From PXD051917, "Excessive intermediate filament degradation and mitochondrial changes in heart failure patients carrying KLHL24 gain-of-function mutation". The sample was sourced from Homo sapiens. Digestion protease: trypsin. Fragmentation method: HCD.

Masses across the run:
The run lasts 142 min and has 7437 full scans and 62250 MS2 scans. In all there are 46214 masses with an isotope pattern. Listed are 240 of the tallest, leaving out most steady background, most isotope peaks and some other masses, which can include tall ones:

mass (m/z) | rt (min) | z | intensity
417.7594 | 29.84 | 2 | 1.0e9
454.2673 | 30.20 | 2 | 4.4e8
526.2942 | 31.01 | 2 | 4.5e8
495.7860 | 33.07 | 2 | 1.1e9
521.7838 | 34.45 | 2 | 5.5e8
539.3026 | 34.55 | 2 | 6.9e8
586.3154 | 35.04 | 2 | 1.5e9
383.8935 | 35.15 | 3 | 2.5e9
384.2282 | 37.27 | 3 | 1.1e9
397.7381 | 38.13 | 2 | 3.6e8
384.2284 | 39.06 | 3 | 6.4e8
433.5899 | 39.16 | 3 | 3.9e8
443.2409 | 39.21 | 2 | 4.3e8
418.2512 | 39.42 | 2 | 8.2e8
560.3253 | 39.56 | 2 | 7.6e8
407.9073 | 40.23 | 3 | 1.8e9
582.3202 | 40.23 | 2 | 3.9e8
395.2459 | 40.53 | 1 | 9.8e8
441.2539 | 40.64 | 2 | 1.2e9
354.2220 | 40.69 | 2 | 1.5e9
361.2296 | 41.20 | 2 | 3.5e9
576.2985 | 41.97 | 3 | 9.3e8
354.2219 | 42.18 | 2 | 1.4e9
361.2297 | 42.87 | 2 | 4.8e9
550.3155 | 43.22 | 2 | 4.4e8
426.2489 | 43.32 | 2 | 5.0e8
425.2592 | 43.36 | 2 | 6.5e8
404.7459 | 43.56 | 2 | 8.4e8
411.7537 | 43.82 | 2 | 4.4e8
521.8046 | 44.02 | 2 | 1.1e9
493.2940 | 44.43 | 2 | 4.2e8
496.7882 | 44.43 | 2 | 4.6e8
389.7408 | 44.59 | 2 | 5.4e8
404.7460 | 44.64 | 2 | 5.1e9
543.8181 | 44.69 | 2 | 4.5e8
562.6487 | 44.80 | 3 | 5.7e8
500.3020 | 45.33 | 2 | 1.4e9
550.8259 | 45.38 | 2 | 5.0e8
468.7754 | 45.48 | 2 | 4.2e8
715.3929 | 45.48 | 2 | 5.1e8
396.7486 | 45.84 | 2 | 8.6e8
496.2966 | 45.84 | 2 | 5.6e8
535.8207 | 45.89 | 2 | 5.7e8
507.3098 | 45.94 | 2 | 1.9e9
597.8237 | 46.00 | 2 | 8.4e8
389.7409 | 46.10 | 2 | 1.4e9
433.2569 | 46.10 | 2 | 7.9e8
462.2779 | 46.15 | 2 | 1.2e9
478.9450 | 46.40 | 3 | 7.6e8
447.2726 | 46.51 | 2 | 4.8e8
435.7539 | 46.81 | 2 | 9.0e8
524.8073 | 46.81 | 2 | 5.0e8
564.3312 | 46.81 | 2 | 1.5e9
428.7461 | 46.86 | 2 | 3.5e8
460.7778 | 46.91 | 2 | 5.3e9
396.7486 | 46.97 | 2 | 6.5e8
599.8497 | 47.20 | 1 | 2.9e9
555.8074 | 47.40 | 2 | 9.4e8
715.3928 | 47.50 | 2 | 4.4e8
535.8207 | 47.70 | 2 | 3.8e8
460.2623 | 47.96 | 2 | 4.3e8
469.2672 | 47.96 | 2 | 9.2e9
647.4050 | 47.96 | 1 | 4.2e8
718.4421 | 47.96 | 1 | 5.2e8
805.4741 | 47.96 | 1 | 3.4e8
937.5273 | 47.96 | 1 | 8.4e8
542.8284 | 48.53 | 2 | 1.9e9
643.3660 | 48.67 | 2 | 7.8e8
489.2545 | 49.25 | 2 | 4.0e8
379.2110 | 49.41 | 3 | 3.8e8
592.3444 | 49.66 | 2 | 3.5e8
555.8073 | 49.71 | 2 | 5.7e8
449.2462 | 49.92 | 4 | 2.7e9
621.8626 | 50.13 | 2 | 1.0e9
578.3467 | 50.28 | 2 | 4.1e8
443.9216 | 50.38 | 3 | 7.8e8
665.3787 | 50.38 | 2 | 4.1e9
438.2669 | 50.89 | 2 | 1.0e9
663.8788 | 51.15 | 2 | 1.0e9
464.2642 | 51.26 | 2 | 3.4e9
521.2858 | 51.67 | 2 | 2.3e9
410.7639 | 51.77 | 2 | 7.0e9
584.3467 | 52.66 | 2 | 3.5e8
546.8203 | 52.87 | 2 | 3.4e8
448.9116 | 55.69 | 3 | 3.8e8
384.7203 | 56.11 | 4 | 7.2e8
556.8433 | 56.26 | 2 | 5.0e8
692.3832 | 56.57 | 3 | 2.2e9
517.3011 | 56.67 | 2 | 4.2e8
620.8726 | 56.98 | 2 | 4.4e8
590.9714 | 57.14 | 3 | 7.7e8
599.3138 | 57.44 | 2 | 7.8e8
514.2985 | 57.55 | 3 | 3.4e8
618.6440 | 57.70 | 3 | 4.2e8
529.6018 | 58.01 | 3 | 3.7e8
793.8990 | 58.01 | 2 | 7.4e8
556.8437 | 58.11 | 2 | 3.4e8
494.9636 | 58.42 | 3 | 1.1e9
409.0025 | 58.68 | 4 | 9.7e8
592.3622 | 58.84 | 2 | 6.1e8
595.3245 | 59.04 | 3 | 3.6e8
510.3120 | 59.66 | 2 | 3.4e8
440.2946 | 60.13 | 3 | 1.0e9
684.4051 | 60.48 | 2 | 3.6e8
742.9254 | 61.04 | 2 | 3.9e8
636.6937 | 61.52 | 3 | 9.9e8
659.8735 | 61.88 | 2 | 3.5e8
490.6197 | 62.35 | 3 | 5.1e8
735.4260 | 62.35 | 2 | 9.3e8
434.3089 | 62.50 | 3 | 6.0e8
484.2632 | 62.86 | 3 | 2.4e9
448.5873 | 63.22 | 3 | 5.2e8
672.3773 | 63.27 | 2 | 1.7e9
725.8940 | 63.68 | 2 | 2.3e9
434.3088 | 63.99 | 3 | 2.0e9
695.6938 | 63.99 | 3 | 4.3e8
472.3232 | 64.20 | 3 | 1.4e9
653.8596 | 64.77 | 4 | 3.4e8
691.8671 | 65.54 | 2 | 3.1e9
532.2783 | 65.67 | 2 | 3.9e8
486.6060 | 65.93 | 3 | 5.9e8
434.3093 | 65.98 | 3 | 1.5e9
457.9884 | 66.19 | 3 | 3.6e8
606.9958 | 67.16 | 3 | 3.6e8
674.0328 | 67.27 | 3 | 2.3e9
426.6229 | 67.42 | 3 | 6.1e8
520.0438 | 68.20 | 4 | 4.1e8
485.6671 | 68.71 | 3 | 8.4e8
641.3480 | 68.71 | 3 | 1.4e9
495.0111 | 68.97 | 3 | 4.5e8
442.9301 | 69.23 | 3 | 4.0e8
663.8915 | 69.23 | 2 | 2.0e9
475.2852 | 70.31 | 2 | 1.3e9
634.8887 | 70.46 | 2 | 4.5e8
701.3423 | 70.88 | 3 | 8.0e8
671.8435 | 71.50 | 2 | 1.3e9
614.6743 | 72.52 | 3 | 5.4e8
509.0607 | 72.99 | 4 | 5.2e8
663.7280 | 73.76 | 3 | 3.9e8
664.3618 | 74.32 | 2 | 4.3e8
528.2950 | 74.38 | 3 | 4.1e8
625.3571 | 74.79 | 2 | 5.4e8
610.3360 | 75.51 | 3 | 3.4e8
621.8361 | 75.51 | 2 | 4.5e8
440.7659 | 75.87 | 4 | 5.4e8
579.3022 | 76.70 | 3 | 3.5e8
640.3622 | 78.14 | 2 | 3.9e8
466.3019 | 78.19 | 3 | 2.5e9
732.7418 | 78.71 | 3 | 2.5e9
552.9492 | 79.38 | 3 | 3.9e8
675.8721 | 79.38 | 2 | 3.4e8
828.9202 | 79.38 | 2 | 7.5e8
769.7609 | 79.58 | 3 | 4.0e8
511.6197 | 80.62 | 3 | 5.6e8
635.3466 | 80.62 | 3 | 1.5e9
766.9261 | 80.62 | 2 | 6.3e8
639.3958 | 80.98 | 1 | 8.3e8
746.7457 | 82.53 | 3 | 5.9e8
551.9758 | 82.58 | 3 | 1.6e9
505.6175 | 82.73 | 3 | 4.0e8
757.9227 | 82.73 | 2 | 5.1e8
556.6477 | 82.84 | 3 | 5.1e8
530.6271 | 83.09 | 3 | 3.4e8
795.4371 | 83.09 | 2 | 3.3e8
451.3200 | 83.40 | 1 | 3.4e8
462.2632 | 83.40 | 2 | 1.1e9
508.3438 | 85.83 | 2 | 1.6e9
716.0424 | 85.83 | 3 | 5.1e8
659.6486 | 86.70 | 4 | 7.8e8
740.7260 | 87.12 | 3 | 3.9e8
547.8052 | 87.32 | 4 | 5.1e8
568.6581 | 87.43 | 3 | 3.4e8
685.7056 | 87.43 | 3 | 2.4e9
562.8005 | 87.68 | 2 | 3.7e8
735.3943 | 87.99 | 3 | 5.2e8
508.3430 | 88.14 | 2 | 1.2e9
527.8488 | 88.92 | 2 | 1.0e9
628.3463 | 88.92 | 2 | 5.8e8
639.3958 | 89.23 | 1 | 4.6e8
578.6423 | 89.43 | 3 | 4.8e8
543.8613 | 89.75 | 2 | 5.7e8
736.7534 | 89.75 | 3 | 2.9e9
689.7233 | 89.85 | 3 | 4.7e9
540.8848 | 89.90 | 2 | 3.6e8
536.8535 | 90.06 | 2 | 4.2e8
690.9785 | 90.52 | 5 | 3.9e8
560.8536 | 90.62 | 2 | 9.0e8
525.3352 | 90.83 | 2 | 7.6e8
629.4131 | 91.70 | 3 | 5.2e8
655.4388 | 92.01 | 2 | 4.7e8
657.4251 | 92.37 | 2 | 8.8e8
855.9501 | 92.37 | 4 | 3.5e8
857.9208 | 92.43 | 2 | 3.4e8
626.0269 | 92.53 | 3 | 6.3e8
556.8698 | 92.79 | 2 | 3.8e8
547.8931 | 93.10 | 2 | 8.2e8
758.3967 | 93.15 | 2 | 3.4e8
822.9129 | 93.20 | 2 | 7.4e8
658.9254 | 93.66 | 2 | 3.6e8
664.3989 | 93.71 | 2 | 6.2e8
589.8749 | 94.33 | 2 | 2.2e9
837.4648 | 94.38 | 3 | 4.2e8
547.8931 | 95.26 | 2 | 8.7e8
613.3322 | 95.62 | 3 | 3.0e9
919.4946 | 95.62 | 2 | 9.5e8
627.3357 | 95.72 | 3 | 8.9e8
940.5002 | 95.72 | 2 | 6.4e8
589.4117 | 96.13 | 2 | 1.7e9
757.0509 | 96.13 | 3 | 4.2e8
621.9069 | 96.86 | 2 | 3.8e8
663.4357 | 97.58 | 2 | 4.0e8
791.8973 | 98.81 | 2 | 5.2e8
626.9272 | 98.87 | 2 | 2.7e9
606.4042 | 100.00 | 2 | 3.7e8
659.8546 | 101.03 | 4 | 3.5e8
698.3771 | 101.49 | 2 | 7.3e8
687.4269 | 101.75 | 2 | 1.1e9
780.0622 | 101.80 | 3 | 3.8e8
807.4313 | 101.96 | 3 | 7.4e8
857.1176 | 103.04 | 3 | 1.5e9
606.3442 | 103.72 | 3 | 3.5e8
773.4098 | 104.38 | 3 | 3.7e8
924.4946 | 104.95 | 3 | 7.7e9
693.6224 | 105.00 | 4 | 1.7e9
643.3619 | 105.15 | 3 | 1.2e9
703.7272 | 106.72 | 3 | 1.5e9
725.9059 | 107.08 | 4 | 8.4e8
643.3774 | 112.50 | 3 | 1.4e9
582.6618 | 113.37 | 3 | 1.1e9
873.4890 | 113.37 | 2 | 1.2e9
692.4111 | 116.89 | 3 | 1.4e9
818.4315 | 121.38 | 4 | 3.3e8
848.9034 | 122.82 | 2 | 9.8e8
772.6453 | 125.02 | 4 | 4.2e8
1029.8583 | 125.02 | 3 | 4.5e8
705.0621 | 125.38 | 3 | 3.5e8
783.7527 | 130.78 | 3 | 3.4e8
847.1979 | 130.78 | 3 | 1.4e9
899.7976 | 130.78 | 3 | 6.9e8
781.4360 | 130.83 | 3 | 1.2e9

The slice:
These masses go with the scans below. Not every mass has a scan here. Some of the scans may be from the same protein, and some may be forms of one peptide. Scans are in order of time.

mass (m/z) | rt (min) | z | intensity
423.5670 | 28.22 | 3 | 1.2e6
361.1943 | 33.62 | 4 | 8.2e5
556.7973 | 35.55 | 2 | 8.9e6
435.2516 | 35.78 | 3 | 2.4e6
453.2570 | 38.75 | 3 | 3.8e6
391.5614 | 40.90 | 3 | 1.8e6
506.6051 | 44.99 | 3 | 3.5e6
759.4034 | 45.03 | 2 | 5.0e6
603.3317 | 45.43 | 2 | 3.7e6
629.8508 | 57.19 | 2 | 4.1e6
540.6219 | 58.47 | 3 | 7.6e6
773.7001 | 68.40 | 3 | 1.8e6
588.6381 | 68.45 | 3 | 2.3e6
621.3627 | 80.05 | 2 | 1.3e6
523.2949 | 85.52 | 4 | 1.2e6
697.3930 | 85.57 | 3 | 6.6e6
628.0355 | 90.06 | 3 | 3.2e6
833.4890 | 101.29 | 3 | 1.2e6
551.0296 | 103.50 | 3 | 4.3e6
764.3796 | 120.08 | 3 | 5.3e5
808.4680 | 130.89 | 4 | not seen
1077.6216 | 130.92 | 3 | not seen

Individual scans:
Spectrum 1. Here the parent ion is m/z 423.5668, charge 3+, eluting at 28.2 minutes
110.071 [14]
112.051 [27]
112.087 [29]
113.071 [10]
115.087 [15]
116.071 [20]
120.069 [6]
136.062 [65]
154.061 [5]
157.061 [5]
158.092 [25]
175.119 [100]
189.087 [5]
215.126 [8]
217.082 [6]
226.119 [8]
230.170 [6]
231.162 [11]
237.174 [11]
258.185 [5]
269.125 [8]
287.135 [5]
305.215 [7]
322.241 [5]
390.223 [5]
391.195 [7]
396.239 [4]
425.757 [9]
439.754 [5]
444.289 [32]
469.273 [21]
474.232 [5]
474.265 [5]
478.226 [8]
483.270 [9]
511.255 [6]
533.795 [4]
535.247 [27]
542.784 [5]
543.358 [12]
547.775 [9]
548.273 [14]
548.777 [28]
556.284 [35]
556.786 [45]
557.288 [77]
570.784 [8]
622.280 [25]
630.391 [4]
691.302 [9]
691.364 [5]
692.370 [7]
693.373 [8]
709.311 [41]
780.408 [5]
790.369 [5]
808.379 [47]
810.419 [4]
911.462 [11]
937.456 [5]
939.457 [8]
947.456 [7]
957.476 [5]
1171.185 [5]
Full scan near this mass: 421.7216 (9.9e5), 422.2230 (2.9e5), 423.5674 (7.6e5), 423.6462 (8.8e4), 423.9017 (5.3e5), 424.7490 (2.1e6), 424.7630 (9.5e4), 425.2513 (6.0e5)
Rank 1: [+304.2071]-RVSSGSSER, 99%
Source protein: Cytokine-like nuclear factor N-PAC (GLYR1, Q49A26)
Assignments: 175.119 is y1 | 391.195 is y3 | 478.226 is y4 | 535.247 is y5 | 622.280 is y6 | 709.311 is y7 | 808.379 is y8 | 231.162 is b1++ | 396.239 is b5++ | 439.754 is b6++ | 483.270 is b7++ | 158.092 is y1-NH3 | 287.135 is y2-NH3 | 691.302 is y7-H2O | 790.369 is y8-H2O | 543.358 is b2-NH3 | 630.391 is b3-NH3 | 474.265 is b7-H2O++ | 112.087 is imm R-NH3 | 305.215 is intact tag

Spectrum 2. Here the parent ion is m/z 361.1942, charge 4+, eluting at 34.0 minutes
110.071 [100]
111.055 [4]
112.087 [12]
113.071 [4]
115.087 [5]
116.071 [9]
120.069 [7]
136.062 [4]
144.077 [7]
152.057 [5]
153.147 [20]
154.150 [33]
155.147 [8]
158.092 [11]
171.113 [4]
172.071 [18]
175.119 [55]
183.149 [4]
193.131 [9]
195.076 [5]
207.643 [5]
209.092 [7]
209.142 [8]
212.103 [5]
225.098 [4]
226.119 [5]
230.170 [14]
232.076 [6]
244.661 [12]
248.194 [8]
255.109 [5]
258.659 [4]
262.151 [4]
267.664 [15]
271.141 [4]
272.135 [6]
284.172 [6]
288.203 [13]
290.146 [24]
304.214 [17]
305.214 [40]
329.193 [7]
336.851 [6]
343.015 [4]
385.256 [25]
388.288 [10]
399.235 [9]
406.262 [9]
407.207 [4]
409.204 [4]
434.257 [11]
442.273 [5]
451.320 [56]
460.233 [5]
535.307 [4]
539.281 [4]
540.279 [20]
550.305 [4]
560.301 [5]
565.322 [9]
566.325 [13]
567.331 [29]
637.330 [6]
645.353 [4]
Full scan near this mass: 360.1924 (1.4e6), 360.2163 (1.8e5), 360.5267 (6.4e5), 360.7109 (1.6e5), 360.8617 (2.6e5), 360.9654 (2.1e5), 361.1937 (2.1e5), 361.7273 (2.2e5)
Rank 1: [+304.2071]-ETC[+57.0215]AGPHPLR, 35%
Source protein: Ephrin type-A receptor 10 (EPHA10, Q5JZY3), if the peptide is right
Assignments: 175.119 is y1 | 288.203 is y2 | 385.256 is y3 | 193.131 is y3++ | 434.257 is b1 | 535.307 is b2 | 158.092 is y1-NH3 | 406.262 is a1 | 226.119 is int(AGP) | 110.071 is imm H | 112.087 is imm R-NH3 | 305.214 is intact tag

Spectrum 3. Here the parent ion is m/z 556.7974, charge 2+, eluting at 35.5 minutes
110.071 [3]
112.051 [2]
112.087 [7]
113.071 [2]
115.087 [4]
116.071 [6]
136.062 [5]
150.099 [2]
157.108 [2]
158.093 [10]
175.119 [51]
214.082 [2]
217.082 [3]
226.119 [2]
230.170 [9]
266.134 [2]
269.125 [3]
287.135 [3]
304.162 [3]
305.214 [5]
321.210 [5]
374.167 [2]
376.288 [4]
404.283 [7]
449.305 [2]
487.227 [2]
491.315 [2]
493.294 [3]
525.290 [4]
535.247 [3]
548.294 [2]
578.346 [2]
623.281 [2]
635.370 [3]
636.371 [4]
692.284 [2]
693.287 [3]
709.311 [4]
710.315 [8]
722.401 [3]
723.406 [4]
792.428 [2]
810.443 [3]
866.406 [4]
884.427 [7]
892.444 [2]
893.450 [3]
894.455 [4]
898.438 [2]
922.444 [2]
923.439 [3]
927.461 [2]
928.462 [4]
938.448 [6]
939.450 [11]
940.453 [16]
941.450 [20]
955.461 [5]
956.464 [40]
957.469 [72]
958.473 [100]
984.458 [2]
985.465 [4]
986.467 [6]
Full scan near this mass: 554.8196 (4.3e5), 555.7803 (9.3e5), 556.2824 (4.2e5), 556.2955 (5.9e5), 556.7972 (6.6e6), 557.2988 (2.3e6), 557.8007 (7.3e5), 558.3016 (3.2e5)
Compared with scan 1, the neutral mass is about 156.10 Da lighter. Shared peaks include scan 1's y1, y5 and y7.
Rank 1: [+304.2071]-VSSGSSER, 99%
Source protein: Cytokine-like nuclear factor N-PAC (GLYR1, Q49A26)
Assignments: 175.119 is y1 | 304.162 is y2 | 535.247 is y5 | 709.311 is y7 | 404.283 is b1 | 491.315 is b2 | 578.346 is b3 | 635.370 is b4 | 722.401 is b5 | 157.108 is y1-H2O | 158.093 is y1-NH3 | 287.135 is y2-NH3 | 374.167 is y3-NH3 | 692.284 is y7-NH3 | 376.288 is a1 | 112.087 is imm R-NH3 | 305.214 is intact tag

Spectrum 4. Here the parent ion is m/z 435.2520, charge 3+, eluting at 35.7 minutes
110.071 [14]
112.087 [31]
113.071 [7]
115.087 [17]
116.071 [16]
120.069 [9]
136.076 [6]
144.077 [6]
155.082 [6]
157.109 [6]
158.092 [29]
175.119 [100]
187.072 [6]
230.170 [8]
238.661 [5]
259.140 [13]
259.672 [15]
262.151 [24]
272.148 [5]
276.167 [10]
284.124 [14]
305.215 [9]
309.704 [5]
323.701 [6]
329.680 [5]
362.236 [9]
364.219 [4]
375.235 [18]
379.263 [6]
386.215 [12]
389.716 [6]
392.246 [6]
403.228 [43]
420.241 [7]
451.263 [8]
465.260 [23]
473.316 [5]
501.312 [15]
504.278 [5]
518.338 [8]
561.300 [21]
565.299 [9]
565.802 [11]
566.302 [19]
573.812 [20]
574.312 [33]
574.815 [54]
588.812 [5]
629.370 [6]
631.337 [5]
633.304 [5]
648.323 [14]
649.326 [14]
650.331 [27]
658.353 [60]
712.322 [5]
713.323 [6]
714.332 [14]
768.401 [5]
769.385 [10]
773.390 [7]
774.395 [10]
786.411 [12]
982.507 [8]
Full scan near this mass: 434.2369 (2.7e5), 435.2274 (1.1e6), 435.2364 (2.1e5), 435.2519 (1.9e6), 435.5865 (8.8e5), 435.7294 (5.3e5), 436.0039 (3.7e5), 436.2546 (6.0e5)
Rank 1: [+304.2071]-GRQPGEVTR, 99%
Source protein: Tripartite motif-containing protein 26 (TRIM26, Q12899)
Assignments: 175.119 is y1 | 276.167 is y2 | 375.235 is y3 | 504.278 is y4 | 561.300 is y5 | 658.353 is y6 | 329.680 is y6++ | 786.411 is y7 | 362.236 is b1 | 518.338 is b2 | 259.672 is b2++ | 323.701 is b3++ | 465.260 is b6++ | 157.109 is y1-H2O | 158.092 is y1-NH3 | 259.140 is y2-NH3 | 272.148 is y5-H2O++ | 768.401 is y7-H2O | 769.385 is y7-NH3 | 501.312 is b2-NH3 | 629.370 is b3-NH3 | 155.082 is int(PG) | 187.072 is int(GE) | 284.124 is int(PGE) | 112.087 is imm R-NH3 | 305.215 is intact tag

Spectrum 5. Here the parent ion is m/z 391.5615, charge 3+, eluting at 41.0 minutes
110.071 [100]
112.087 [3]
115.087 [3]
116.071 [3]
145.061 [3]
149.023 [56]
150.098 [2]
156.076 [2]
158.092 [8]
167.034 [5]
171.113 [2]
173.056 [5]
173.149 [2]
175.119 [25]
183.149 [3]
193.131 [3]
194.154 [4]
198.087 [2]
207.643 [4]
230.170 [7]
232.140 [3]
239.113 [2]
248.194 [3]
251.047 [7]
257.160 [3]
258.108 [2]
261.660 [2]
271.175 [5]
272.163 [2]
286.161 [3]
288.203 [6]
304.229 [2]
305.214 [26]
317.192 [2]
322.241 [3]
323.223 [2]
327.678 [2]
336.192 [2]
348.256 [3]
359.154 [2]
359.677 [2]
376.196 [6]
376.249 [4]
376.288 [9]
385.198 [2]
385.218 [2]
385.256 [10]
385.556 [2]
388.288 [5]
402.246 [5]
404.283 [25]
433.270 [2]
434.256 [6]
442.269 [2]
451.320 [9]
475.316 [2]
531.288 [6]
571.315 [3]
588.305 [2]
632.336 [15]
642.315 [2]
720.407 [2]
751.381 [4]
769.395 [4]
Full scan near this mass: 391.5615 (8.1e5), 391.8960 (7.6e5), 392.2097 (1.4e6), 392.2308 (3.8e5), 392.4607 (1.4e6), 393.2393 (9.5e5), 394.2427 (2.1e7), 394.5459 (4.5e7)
Rank 1: [+304.2071]-VHTEQVR, 95%
Source protein: U6 snRNA phosphodiesterase 1 (USB1, Q9BQ65)
Assignments: 175.119 is y1 | 402.246 is y3 | 531.288 is y4 | 632.336 is y5 | 769.395 is y6 | 385.198 is y6++ | 404.283 is b1 | 271.175 is b2++ | 158.092 is y1-NH3 | 257.160 is y2-NH3 | 385.218 is y3-NH3 | 751.381 is y6-H2O | 376.196 is y6-H2O++ | 376.288 is a1 | 385.556 is precursor-H2O+++ | 239.113 is int(HT) | 258.108 is int(EQ) | 359.154 is int(TEQ) | 110.071 is imm H | 112.087 is imm R-NH3 | 305.214 is intact tag

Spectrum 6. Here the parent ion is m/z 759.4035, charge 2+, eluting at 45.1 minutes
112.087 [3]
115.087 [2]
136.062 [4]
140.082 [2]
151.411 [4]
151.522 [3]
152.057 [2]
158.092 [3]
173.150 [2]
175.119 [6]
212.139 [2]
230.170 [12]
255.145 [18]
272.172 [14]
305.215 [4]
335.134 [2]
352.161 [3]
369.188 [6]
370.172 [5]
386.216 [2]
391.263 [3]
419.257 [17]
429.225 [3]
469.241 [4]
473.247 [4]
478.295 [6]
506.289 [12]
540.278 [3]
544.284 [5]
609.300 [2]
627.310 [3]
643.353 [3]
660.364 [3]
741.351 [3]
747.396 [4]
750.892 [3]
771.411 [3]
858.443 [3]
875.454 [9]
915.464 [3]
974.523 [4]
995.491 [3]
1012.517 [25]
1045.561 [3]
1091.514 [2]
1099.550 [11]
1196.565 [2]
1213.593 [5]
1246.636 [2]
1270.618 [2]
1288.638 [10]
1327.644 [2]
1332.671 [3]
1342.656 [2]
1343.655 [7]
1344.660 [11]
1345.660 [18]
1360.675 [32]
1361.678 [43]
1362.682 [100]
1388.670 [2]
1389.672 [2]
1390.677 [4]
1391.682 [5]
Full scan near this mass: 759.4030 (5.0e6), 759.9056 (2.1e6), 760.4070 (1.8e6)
Rank 1: [+304.2071]-NSPGSQVASNPR, 99%
Source protein: 5'-3' exoribonuclease 2 (XRN2, Q9H0D6)
Assignments: 175.119 is y1 | 272.172 is y2 | 386.216 is y3 | 473.247 is y4 | 544.284 is y5 | 643.353 is y6 | 771.411 is y7 | 858.443 is y8 | 915.464 is y9 | 1012.517 is y10 | 1099.550 is y11 | 419.257 is b1 | 506.289 is b2 | 660.364 is b4 | 747.396 is b5 | 875.454 is b6 | 974.523 is b7 | 1045.561 is b8 | 1246.636 is b10 | 158.092 is y1-NH3 | 255.145 is y2-NH3 | 369.188 is y3-NH3 | 995.491 is y10-NH3 | 391.263 is a1 | 478.295 is a2 | 750.892 is precursor-NH3++ | 370.172 is int(PGSQ) | 469.241 is int(PGSQV) | 540.278 is int(PGSQVA) | 112.087 is imm R-NH3 | 305.215 is intact tag

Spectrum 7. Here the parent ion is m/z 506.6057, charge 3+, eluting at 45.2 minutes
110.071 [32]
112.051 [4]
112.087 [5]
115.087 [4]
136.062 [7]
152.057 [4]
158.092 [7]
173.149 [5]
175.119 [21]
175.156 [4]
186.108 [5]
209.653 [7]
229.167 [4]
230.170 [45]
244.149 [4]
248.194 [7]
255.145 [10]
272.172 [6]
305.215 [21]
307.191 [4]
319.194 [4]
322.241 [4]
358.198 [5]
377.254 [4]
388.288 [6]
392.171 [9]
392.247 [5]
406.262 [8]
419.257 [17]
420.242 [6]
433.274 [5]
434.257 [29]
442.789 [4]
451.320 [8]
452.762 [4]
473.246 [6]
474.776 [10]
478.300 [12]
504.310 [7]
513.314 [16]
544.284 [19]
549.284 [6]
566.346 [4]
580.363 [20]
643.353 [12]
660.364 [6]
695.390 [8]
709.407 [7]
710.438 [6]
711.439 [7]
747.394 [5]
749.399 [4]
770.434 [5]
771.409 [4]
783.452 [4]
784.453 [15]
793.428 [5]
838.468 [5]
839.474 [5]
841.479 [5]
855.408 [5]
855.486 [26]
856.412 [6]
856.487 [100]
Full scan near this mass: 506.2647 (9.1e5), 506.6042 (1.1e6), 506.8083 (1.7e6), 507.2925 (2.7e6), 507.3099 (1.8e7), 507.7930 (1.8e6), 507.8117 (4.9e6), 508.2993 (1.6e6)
The same neutral mass as scan 6, in a different charge state and at about the same time. Recurring here: scan 6's b4, b5, y1, y2, y4, y5, y6 and y7.
Rank 1: [+304.2071]-NSPGSQVASNPR, 99%
Source protein: 5'-3' exoribonuclease 2 (XRN2, Q9H0D6)
Assignments: 175.119 is y1 | 272.172 is y2 | 473.246 is y4 | 544.284 is y5 | 643.353 is y6 | 771.409 is y7 | 419.257 is b1 | 660.364 is b4 | 747.394 is b5 | 158.092 is y1-NH3 | 255.145 is y2-NH3 | 112.087 is imm R-NH3 | 305.215 is intact tag

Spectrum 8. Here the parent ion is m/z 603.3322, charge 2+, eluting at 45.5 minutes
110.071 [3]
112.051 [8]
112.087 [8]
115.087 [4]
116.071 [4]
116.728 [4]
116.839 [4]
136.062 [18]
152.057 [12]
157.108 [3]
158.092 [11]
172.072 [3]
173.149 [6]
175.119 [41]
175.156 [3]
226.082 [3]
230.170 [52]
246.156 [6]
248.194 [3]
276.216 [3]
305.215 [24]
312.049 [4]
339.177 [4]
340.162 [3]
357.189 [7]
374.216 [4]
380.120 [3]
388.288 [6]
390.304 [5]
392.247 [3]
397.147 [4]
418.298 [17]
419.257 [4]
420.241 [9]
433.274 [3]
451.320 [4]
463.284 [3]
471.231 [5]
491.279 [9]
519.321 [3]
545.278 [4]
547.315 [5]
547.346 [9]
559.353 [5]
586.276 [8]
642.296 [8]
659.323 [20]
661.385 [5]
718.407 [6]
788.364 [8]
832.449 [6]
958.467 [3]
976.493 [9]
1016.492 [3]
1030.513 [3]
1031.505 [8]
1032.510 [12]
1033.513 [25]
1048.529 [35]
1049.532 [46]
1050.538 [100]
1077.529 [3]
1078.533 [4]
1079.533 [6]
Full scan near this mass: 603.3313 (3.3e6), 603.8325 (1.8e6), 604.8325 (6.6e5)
Rank 1: [+304.2071]-LENGNQAR, 99%
Source protein: DNA (cytosine-5)-methyltransferase 1 (DNMT1, P26358)
Assignments: 175.119 is y1 | 246.156 is y2 | 374.216 is y3 | 545.278 is y5 | 659.323 is y6 | 788.364 is y7 | 418.298 is b1 | 547.346 is b2 | 661.385 is b3 | 718.407 is b4 | 832.449 is b5 | 157.108 is y1-H2O | 158.092 is y1-NH3 | 357.189 is y3-NH3 | 471.231 is y4-NH3 | 642.296 is y6-NH3 | 390.304 is a1 | 112.087 is imm R-NH3 | 305.215 is intact tag

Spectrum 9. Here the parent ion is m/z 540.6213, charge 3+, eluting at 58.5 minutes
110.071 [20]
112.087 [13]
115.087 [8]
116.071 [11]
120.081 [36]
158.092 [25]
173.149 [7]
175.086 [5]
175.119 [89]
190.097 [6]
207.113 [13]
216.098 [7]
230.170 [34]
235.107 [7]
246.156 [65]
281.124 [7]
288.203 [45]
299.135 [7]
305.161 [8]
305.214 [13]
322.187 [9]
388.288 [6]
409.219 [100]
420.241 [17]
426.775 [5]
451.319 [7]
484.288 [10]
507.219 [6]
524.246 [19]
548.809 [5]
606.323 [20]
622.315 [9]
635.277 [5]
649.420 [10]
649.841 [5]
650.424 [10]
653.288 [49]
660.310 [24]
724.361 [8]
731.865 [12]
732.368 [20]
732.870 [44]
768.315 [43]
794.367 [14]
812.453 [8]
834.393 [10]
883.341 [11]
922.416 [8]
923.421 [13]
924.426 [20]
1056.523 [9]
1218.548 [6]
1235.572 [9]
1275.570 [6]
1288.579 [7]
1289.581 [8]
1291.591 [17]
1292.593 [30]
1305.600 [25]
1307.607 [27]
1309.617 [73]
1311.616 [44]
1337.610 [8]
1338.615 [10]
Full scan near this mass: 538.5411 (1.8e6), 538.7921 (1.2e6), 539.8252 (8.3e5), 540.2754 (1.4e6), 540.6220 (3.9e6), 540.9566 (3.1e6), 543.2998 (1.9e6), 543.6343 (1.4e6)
Rank 1: [+304.2071]-K[+304.2071]DDEDSFR, 99%
Source protein: 5'-3' exoribonuclease 2 (XRN2, Q9H0D6)
Assignments: 175.119 is y1 | 322.187 is y2 | 409.219 is y3 | 524.246 is y4 | 653.288 is y5 | 768.315 is y6 | 883.341 is y7 | 426.775 is b2++ | 484.288 is b3++ | 548.809 is b4++ | 606.323 is b5++ | 649.841 is b6++ | 158.092 is y1-NH3 | 305.161 is y2-NH3 | 507.219 is y4-NH3 | 635.277 is y5-H2O | 112.087 is imm R-NH3 | 120.081 is imm F | 305.214 is intact tag

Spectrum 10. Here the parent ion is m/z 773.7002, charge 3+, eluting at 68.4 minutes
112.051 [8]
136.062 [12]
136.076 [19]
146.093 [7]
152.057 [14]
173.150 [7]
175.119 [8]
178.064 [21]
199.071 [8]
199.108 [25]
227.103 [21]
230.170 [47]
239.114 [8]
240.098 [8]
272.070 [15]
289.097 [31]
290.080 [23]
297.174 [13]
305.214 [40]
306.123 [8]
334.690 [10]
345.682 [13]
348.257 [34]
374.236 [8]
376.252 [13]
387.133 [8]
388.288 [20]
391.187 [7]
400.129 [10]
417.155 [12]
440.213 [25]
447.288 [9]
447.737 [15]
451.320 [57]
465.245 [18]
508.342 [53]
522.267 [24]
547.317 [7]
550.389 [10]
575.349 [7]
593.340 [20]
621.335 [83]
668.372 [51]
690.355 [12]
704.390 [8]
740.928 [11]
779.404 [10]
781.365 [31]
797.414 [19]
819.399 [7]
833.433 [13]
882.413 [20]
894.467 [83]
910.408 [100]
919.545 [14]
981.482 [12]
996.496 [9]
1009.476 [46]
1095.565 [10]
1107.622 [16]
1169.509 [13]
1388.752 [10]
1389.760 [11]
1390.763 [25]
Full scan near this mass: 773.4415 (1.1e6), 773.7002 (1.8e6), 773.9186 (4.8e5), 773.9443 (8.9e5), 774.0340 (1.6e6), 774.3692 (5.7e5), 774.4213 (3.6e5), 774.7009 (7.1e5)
Rank 1: [+304.2071]-C[+57.0215]GVC[+57.0215]EVC[+57.0215]QQPEC[+57.0215]GK[+304.2071], 99%
Source protein: DNA (cytosine-5)-methyltransferase 1 (DNMT1, P26358)
Assignments: 451.320 is y1 | 508.342 is y2 | 668.372 is y3 | 334.690 is y3++ | 797.414 is y4 | 894.467 is y5 | 447.737 is y5++ | 465.245 is b1 | 522.267 is b2 | 621.335 is b3 | 781.365 is b4 | 910.408 is b5 | 1009.476 is b6 | 1169.509 is b7 | 779.404 is y4-H2O | 593.340 is a3 | 882.413 is a5 | 981.482 is a6 | 199.108 is int(PE-CO) | 227.103 is int(PE) | 272.070 is int(C[+57.0215]E-H2O) | 289.097 is int(C[+57.0215]Q) | 290.080 is int(C[+57.0215]E) | 387.133 is int(PEC[+57.0215]) | 417.155 is int(C[+57.0215]QQ) | 305.214 is intact tag
Further peaks fit a co-eluting peptide: [+304.2071]-AAQEEYVK[+304.2071] (2+, m/z 773.44): 447.288 is b2 | 550.389 is y2 | 575.349 is b3 | 704.390 is b4 | 833.433 is b5 | 996.496 is b6 | 1095.565 is b7

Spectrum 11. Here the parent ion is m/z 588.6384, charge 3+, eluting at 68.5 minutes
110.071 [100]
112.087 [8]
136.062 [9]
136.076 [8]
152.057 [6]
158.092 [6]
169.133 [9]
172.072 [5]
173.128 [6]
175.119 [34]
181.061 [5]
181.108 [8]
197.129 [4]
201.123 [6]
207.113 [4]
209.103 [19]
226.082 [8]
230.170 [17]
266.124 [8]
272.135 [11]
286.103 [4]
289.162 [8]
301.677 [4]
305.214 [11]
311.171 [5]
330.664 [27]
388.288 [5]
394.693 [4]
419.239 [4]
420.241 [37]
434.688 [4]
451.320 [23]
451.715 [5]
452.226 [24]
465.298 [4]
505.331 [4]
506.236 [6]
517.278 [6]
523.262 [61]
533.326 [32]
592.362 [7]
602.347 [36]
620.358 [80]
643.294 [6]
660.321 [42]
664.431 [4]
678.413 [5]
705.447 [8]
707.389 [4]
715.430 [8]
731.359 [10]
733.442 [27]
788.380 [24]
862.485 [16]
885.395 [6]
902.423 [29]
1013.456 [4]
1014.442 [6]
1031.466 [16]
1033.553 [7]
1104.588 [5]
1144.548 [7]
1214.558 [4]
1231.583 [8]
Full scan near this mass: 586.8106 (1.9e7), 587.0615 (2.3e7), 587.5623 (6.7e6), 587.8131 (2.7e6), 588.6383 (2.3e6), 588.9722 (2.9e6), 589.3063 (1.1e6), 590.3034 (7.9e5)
Rank 1: [+304.2071]-DLSLENGAHAYNR, 99%
Source protein: DNA (cytosine-5)-methyltransferase 1 (DNMT1, P26358)
Assignments: 175.119 is y1 | 289.162 is y2 | 452.226 is y3 | 523.262 is y4 | 660.321 is y5 | 330.664 is y5++ | 731.359 is y6 | 788.380 is y7 | 394.693 is y7++ | 902.423 is y8 | 451.715 is y8++ | 1031.466 is y9 | 1144.548 is y10 | 1231.583 is y11 | 420.241 is b1 | 533.326 is b2 | 620.358 is b3 | 733.442 is b4 | 862.485 is b5 | 1033.553 is b7 | 1104.588 is b8 | 158.092 is y1-NH3 | 272.135 is y2-NH3 | 506.236 is y4-NH3 | 643.294 is y5-NH3 | 885.395 is y8-NH3 | 1013.456 is y9-H2O | 1014.442 is y9-NH3 | 1214.558 is y11-NH3 | 602.347 is b3-H2O | 715.430 is b4-H2O | 505.331 is a2 | 592.362 is a3 | 705.447 is a4 | 172.072 is int(NG) | 173.128 is int(LS-CO) | 181.108 is int(AH-CO) | 201.123 is int(LS) | 209.103 is int(AH) | 266.124 is int(GAH) | 110.071 is imm H | 112.087 is imm R-NH3 | 136.076 is imm Y | 305.214 is intact tag

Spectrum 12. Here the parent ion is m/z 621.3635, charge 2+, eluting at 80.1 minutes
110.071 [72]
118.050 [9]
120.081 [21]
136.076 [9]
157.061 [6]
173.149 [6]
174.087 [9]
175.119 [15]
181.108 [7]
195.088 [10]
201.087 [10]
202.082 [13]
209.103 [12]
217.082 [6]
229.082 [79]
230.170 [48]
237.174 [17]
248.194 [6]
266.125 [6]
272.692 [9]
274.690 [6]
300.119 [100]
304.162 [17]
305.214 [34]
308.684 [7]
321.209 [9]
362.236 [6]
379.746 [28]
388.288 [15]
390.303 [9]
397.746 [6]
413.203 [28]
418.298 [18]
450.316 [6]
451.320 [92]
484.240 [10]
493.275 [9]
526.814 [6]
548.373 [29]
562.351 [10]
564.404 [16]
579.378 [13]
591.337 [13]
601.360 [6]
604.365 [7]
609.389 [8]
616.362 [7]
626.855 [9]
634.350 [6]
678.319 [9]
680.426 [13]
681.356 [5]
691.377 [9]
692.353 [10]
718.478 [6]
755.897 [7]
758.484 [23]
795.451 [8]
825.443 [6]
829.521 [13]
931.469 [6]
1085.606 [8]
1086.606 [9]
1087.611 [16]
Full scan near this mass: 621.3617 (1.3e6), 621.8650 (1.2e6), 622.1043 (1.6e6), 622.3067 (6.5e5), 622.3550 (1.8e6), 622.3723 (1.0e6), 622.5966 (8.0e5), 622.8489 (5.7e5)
Rank 1: not identified

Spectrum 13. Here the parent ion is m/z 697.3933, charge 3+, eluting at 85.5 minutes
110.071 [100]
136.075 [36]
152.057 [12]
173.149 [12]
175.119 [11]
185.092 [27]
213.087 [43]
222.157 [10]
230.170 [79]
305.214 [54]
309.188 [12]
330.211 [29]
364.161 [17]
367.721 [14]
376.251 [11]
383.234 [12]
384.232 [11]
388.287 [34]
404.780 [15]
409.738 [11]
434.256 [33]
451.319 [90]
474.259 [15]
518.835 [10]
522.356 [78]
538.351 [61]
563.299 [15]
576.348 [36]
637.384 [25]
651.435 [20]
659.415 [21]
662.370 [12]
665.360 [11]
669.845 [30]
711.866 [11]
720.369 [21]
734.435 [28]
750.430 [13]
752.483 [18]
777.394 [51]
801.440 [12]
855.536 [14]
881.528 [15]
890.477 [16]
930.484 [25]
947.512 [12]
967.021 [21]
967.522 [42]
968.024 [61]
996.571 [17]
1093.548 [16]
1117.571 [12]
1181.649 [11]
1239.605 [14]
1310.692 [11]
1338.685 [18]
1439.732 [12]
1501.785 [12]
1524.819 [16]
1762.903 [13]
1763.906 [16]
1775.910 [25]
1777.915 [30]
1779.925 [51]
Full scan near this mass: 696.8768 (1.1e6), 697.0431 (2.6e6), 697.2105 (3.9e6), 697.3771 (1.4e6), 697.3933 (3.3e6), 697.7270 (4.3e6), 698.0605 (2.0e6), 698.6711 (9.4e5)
Rank 1: [+304.2071]-EIRDEYVETLSK[+304.2071], 98%
Source protein: Vacuolar protein sorting-associated protein 52 homolog (VPS52, Q8N1B4)
Assignments: 451.319 is y1 | 538.351 is y2 | 651.435 is y3 | 752.483 is y4 | 881.528 is y5 | 434.256 is b1 | 409.738 is b4++ | 947.512 is b5 | 474.259 is b5++ | 1338.685 is b8 | 669.845 is b8++ | 1439.732 is b9 | 720.369 is b9++ | 801.440 is b4-NH3 | 930.484 is b5-NH3 | 1093.548 is b6-NH3 | 1310.692 is a8 | 136.075 is imm Y | 305.214 is intact tag

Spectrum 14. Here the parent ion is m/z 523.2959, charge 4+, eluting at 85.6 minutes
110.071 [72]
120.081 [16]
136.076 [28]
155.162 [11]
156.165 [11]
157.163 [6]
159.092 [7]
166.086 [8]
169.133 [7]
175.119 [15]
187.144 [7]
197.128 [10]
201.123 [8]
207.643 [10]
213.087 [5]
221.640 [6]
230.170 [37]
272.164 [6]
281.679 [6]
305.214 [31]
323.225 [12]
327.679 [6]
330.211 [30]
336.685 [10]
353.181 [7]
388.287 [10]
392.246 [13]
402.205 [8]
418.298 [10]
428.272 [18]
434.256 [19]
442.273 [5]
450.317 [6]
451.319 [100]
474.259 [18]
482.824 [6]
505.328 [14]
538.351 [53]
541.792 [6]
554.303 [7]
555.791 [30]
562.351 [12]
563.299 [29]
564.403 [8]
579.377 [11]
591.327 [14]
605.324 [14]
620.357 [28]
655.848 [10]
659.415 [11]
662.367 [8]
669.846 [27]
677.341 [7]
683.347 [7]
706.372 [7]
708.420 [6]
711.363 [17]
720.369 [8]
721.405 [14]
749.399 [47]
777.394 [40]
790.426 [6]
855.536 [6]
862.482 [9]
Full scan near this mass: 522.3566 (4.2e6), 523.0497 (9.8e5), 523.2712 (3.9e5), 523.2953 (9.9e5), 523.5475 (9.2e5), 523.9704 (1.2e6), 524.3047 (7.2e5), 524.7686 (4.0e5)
The same neutral mass as scan 13, in a different charge state and at about the same time. Shared peaks include that scan's b1, b5++, b8++, b9++, y1 and y2.
Rank 1: [+304.2071]-EIRDEYVETLSK[+304.2071], 99%
Source protein: Vacuolar protein sorting-associated protein 52 homolog (VPS52, Q8N1B4)
Assignments: 451.319 is y1 | 538.351 is y2 | 434.256 is b1 | 474.259 is b5++ | 555.791 is b6++ | 605.324 is b7++ | 669.846 is b8++ | 720.369 is b9++ | 711.363 is b9-H2O++ | 136.076 is imm Y | 305.214 is intact tag

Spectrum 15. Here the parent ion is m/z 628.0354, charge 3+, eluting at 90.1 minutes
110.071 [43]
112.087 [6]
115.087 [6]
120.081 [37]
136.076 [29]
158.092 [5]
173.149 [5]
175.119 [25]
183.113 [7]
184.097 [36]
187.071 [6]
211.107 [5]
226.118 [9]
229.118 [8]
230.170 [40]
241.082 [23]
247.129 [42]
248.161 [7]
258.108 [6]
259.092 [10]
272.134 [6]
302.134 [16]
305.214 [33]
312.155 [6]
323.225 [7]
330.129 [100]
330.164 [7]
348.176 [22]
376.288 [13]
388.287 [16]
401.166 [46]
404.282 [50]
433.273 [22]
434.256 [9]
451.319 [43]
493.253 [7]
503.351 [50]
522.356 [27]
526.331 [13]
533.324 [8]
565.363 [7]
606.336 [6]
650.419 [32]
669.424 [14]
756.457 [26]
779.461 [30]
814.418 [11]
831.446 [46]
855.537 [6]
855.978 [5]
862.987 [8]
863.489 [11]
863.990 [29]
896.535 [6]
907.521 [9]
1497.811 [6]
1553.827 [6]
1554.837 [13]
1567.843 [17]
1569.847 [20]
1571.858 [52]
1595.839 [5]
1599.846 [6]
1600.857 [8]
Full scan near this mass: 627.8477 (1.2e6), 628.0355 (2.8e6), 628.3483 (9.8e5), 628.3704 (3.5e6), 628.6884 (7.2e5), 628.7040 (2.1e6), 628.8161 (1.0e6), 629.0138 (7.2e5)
Rank 1: [+304.2071]-QWK[+304.2071]PQLGFNR, 99%
Source protein: 5'-3' exoribonuclease 2 (XRN2, Q9H0D6)
Assignments: 175.119 is y1 | 493.253 is y4 | 247.129 is y4++ | 606.336 is y5 | 831.446 is y7 | 433.273 is b1 | 526.331 is b3++ | 158.092 is y1-NH3 | 272.134 is y2-NH3 | 814.418 is y7-NH3 | 112.087 is imm R-NH3 | 120.081 is imm F | 305.214 is intact tag

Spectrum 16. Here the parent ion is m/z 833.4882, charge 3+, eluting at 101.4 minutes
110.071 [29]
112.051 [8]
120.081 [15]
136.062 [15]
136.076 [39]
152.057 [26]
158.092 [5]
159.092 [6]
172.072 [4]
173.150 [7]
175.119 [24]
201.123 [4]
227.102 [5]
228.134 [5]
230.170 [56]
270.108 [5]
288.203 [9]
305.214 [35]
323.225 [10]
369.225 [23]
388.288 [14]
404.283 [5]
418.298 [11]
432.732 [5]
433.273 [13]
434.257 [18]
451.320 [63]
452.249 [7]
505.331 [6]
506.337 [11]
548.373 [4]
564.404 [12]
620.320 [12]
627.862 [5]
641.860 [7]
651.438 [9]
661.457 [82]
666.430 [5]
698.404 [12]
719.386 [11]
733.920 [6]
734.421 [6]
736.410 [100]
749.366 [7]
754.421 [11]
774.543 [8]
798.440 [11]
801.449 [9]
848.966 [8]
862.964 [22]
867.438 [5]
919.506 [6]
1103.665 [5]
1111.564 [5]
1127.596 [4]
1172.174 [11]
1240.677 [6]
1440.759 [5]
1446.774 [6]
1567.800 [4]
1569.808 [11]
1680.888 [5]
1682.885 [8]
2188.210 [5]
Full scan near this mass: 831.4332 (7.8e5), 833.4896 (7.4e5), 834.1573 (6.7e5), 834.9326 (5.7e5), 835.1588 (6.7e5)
Rank 1: [+304.2071]-EADETK[+304.2071]LAEEIPLK[+304.2071], 99%
Source protein: Insulin-like growth factor 2 mRNA-binding protein 2 (IGF2BP2, Q9Y6M1)
Assignments: 451.320 is y1 | 564.404 is y2 | 661.457 is y3 | 774.543 is y4 | 1103.665 is y7 | 434.257 is b1 | 620.320 is b3 | 749.366 is b4 | 641.860 is b6++ | 698.404 is b7++ | 733.920 is b8++ | 798.440 is b9++ | 862.964 is b10++ | 919.506 is b11++ | 305.214 is intact tag | 734.421 is b8++ iso1

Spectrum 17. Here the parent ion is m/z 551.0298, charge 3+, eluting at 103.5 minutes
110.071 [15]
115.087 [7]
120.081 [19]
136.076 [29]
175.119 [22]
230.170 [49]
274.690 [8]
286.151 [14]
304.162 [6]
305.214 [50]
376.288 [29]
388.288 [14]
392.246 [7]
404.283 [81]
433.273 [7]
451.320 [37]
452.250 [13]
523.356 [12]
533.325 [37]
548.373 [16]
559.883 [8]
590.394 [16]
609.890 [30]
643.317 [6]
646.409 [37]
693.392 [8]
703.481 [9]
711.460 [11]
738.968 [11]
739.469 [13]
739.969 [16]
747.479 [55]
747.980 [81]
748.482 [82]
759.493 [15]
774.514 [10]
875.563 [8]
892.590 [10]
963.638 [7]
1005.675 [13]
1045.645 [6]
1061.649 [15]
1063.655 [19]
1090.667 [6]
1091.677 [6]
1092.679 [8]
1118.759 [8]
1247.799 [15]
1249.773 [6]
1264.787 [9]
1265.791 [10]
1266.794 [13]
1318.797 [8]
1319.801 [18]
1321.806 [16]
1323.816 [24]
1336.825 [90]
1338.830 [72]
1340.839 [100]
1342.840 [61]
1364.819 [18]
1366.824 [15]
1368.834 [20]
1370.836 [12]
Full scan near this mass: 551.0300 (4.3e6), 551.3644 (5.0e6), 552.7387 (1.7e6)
Rank 1: [+304.2071]-VEILTALRK[+304.2071], 99%
Source protein: Isoform 2 of Protein LZIC (LZIC, Q8WZA0-2) (or a close relative)
Assignments: 451.320 is y1 | 892.590 is y5 | 1005.675 is y6 | 1118.759 is y7 | 559.883 is y7++ | 1247.799 is y8 | 404.283 is b1 | 533.325 is b2 | 646.409 is b3 | 759.493 is b4 | 590.394 is y2-NH3 | 703.481 is y3-NH3 | 774.514 is y4-NH3 | 875.563 is y5-NH3 | 376.288 is a1 | 305.214 is intact tag

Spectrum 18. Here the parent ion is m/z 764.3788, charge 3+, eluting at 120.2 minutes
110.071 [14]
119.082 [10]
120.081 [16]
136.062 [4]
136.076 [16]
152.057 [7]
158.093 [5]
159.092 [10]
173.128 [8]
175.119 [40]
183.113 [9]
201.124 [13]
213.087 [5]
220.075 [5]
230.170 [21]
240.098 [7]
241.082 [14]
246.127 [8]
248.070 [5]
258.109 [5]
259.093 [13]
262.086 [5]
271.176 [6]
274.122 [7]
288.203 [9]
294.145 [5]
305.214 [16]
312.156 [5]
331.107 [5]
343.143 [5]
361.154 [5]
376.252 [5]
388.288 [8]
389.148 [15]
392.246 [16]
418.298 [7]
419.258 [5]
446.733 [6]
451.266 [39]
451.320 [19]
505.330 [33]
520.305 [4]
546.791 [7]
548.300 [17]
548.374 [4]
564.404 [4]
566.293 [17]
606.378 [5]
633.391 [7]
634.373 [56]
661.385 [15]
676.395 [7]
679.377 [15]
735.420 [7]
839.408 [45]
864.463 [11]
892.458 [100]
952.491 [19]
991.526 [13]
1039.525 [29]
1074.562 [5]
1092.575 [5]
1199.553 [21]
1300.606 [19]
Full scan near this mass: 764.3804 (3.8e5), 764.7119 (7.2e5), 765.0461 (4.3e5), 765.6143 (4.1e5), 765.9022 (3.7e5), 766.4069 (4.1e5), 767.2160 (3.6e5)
Rank 1: [+304.2071]-SLEEEVTC[+57.0215]SIC[+57.0215]LDYLR, 99%
Source protein: Tripartite motif-containing protein 26 (TRIM26, Q12899)
Assignments: 175.119 is y1 | 288.203 is y2 | 451.266 is y3 | 566.293 is y4 | 679.377 is y5 | 839.408 is y6 | 952.491 is y7 | 1039.525 is y8 | 1199.553 is y9 | 1300.606 is y10 | 392.246 is b1 | 505.330 is b2 | 634.373 is b3 | 892.458 is b5 | 991.526 is b6 | 1092.575 is b7 | 158.093 is y1-NH3 | 271.176 is y2-NH3 | 1074.562 is b7-H2O | 606.378 is a3 | 864.463 is a5 | 173.128 is int(VT-CO) | 183.113 is int(VT-H2O) | 201.124 is int(VT) | 220.075 is int(C[+57.0215]S-CO) | 241.082 is int(EE-H2O) | 246.127 is int(IC[+57.0215]-CO) | 248.070 is int(C[+57.0215]S) | 259.093 is int(EE) | 262.086 is int(TC[+57.0215]) | 274.122 is int(IC[+57.0215]) | 343.143 is int(VTC[+57.0215]-H2O) | 361.154 is int(VTC[+57.0215]) | 389.148 is int(C[+57.0215]LD) | 136.076 is imm Y | 305.214 is intact tag

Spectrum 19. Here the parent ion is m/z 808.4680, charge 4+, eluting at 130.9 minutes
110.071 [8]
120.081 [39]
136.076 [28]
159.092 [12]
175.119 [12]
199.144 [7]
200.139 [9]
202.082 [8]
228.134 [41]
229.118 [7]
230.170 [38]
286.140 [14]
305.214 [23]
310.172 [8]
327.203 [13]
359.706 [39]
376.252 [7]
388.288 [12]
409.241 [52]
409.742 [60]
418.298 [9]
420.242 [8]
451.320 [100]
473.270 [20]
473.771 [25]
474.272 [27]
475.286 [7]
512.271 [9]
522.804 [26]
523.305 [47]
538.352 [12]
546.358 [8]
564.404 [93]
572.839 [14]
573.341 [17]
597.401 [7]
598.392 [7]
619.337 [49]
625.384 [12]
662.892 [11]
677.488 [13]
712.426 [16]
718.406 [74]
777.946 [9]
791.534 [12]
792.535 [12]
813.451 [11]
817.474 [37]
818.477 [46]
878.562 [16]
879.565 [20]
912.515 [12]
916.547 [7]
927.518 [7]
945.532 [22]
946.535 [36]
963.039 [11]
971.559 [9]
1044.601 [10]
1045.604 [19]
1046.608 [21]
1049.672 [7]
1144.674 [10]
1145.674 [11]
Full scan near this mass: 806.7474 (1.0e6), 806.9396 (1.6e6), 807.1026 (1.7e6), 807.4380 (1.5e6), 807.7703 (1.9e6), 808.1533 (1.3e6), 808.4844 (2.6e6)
Rank 1: [+304.2071]-VFPDK[+304.2071]EVMLDAALALAAEISSK[+304.2071], 90%
Source protein: Delta(3,5)-Delta(2,4)-dienoyl-CoA isomerase, mitochondrial (ECH1, Q13011)
Assignments: 451.320 is y1 | 538.352 is y2 | 625.384 is y3 | 662.892 is b6++ | 712.426 is b7++ | 777.946 is b8++ | 927.518 is b11++ | 963.039 is b12++ | 945.532 is y16-NH3++ | 120.081 is imm F | 305.214 is intact tag

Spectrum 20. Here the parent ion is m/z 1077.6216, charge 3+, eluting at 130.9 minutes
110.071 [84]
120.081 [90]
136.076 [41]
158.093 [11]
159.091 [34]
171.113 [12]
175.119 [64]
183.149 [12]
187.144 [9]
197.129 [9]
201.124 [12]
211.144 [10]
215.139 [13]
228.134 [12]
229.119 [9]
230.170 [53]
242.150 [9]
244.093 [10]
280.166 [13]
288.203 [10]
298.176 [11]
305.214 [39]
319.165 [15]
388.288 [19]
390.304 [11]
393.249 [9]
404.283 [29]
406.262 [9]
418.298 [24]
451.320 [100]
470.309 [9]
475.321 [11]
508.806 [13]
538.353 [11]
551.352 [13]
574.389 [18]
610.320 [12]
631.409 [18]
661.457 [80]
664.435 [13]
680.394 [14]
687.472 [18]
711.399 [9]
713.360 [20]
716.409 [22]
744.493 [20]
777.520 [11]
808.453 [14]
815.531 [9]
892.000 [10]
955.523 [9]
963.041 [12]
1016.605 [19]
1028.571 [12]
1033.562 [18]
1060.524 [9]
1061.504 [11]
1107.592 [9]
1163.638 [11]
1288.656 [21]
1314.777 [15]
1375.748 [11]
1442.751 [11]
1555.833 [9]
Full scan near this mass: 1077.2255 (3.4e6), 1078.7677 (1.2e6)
Same neutral mass as scan 19, in a different charge state and at about the same time. The peaks in common include scan 19's b12++, y1 and y2.
Rank 1: [+304.2071]-VFPDK[+304.2071]EVMLDAALALAAEISSK[+304.2071], 90%
Source protein: Delta(3,5)-Delta(2,4)-dienoyl-CoA isomerase, mitochondrial (ECH1, Q13011)
Assignments: 451.320 is y1 | 538.353 is y2 | 404.283 is b1 | 551.352 is b2 | 892.000 is b10++ | 963.041 is b12++ | 120.081 is imm F | 305.214 is intact tag

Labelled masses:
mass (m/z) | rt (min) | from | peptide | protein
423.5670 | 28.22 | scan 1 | [+304.2071]-RVSSGSSER | GLYR1
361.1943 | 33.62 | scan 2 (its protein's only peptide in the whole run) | [+304.2071]-ETC[+57.0215]AGPHPLR (only a guess) | EPHA10, if the peptide is right (rests on one peptide)
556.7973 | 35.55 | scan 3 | [+304.2071]-VSSGSSER | GLYR1
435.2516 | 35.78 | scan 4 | [+304.2071]-GRQPGEVTR | TRIM26
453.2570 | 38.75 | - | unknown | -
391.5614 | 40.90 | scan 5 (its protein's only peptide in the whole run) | [+304.2071]-VHTEQVR | USB1 (rests on one peptide)
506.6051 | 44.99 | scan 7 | [+304.2071]-NSPGSQVASNPR | XRN2
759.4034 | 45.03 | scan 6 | [+304.2071]-NSPGSQVASNPR | XRN2
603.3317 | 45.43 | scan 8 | [+304.2071]-LENGNQAR | DNMT1
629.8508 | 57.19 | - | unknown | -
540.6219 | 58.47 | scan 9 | [+304.2071]-K[+304.2071]DDEDSFR | XRN2
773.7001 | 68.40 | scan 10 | [+304.2071]-C[+57.0215]GVC[+57.0215]EVC[+57.0215]QQPEC[+57.0215]GK[+304.2071] | DNMT1
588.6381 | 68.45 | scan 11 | [+304.2071]-DLSLENGAHAYNR | DNMT1
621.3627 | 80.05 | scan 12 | unknown | -
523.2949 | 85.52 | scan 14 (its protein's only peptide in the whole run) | [+304.2071]-EIRDEYVETLSK[+304.2071] | VPS52 (rests on one peptide)
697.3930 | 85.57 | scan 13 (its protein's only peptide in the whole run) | [+304.2071]-EIRDEYVETLSK[+304.2071] | VPS52 (rests on one peptide)
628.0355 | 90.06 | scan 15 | [+304.2071]-QWK[+304.2071]PQLGFNR | XRN2
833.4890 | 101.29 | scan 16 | [+304.2071]-EADETK[+304.2071]LAEEIPLK[+304.2071] | IGF2BP2
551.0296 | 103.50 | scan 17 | [+304.2071]-VEILTALRK[+304.2071] | LZIC (or a close relative)
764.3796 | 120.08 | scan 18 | [+304.2071]-SLEEEVTC[+57.0215]SIC[+57.0215]LDYLR | TRIM26
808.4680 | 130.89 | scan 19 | [+304.2071]-VFPDK[+304.2071]EVMLDAALALAAEISSK[+304.2071] | ECH1
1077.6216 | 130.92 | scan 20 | [+304.2071]-VFPDK[+304.2071]EVMLDAALALAAEISSK[+304.2071] | ECH1

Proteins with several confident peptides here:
- Scans 1 and 3: 2 peptides of Cytokine-like nuclear factor N-PAC (GLYR1, Q49A26). These scans cover residues 146-154 of its 553 residues.
- Scans 4 and 18: 2 peptides of Tripartite motif-containing protein 26 (TRIM26, Q12899). These scans cover residues 9-24 and 86-94 of its 539 residues.
- Scans 6, 7, 9 and 15: 3 peptides of 5'-3' exoribonuclease 2 (XRN2, Q9H0D6). These scans cover residues 408-415, 447-458 and 794-803 of its 950 residues.
- Scans 8, 10 and 11: 3 peptides of DNA (cytosine-5)-methyltransferase 1 (DNMT1, P26358). These scans cover residues 89-101, 107-114 and 653-666 of its 1616 residues.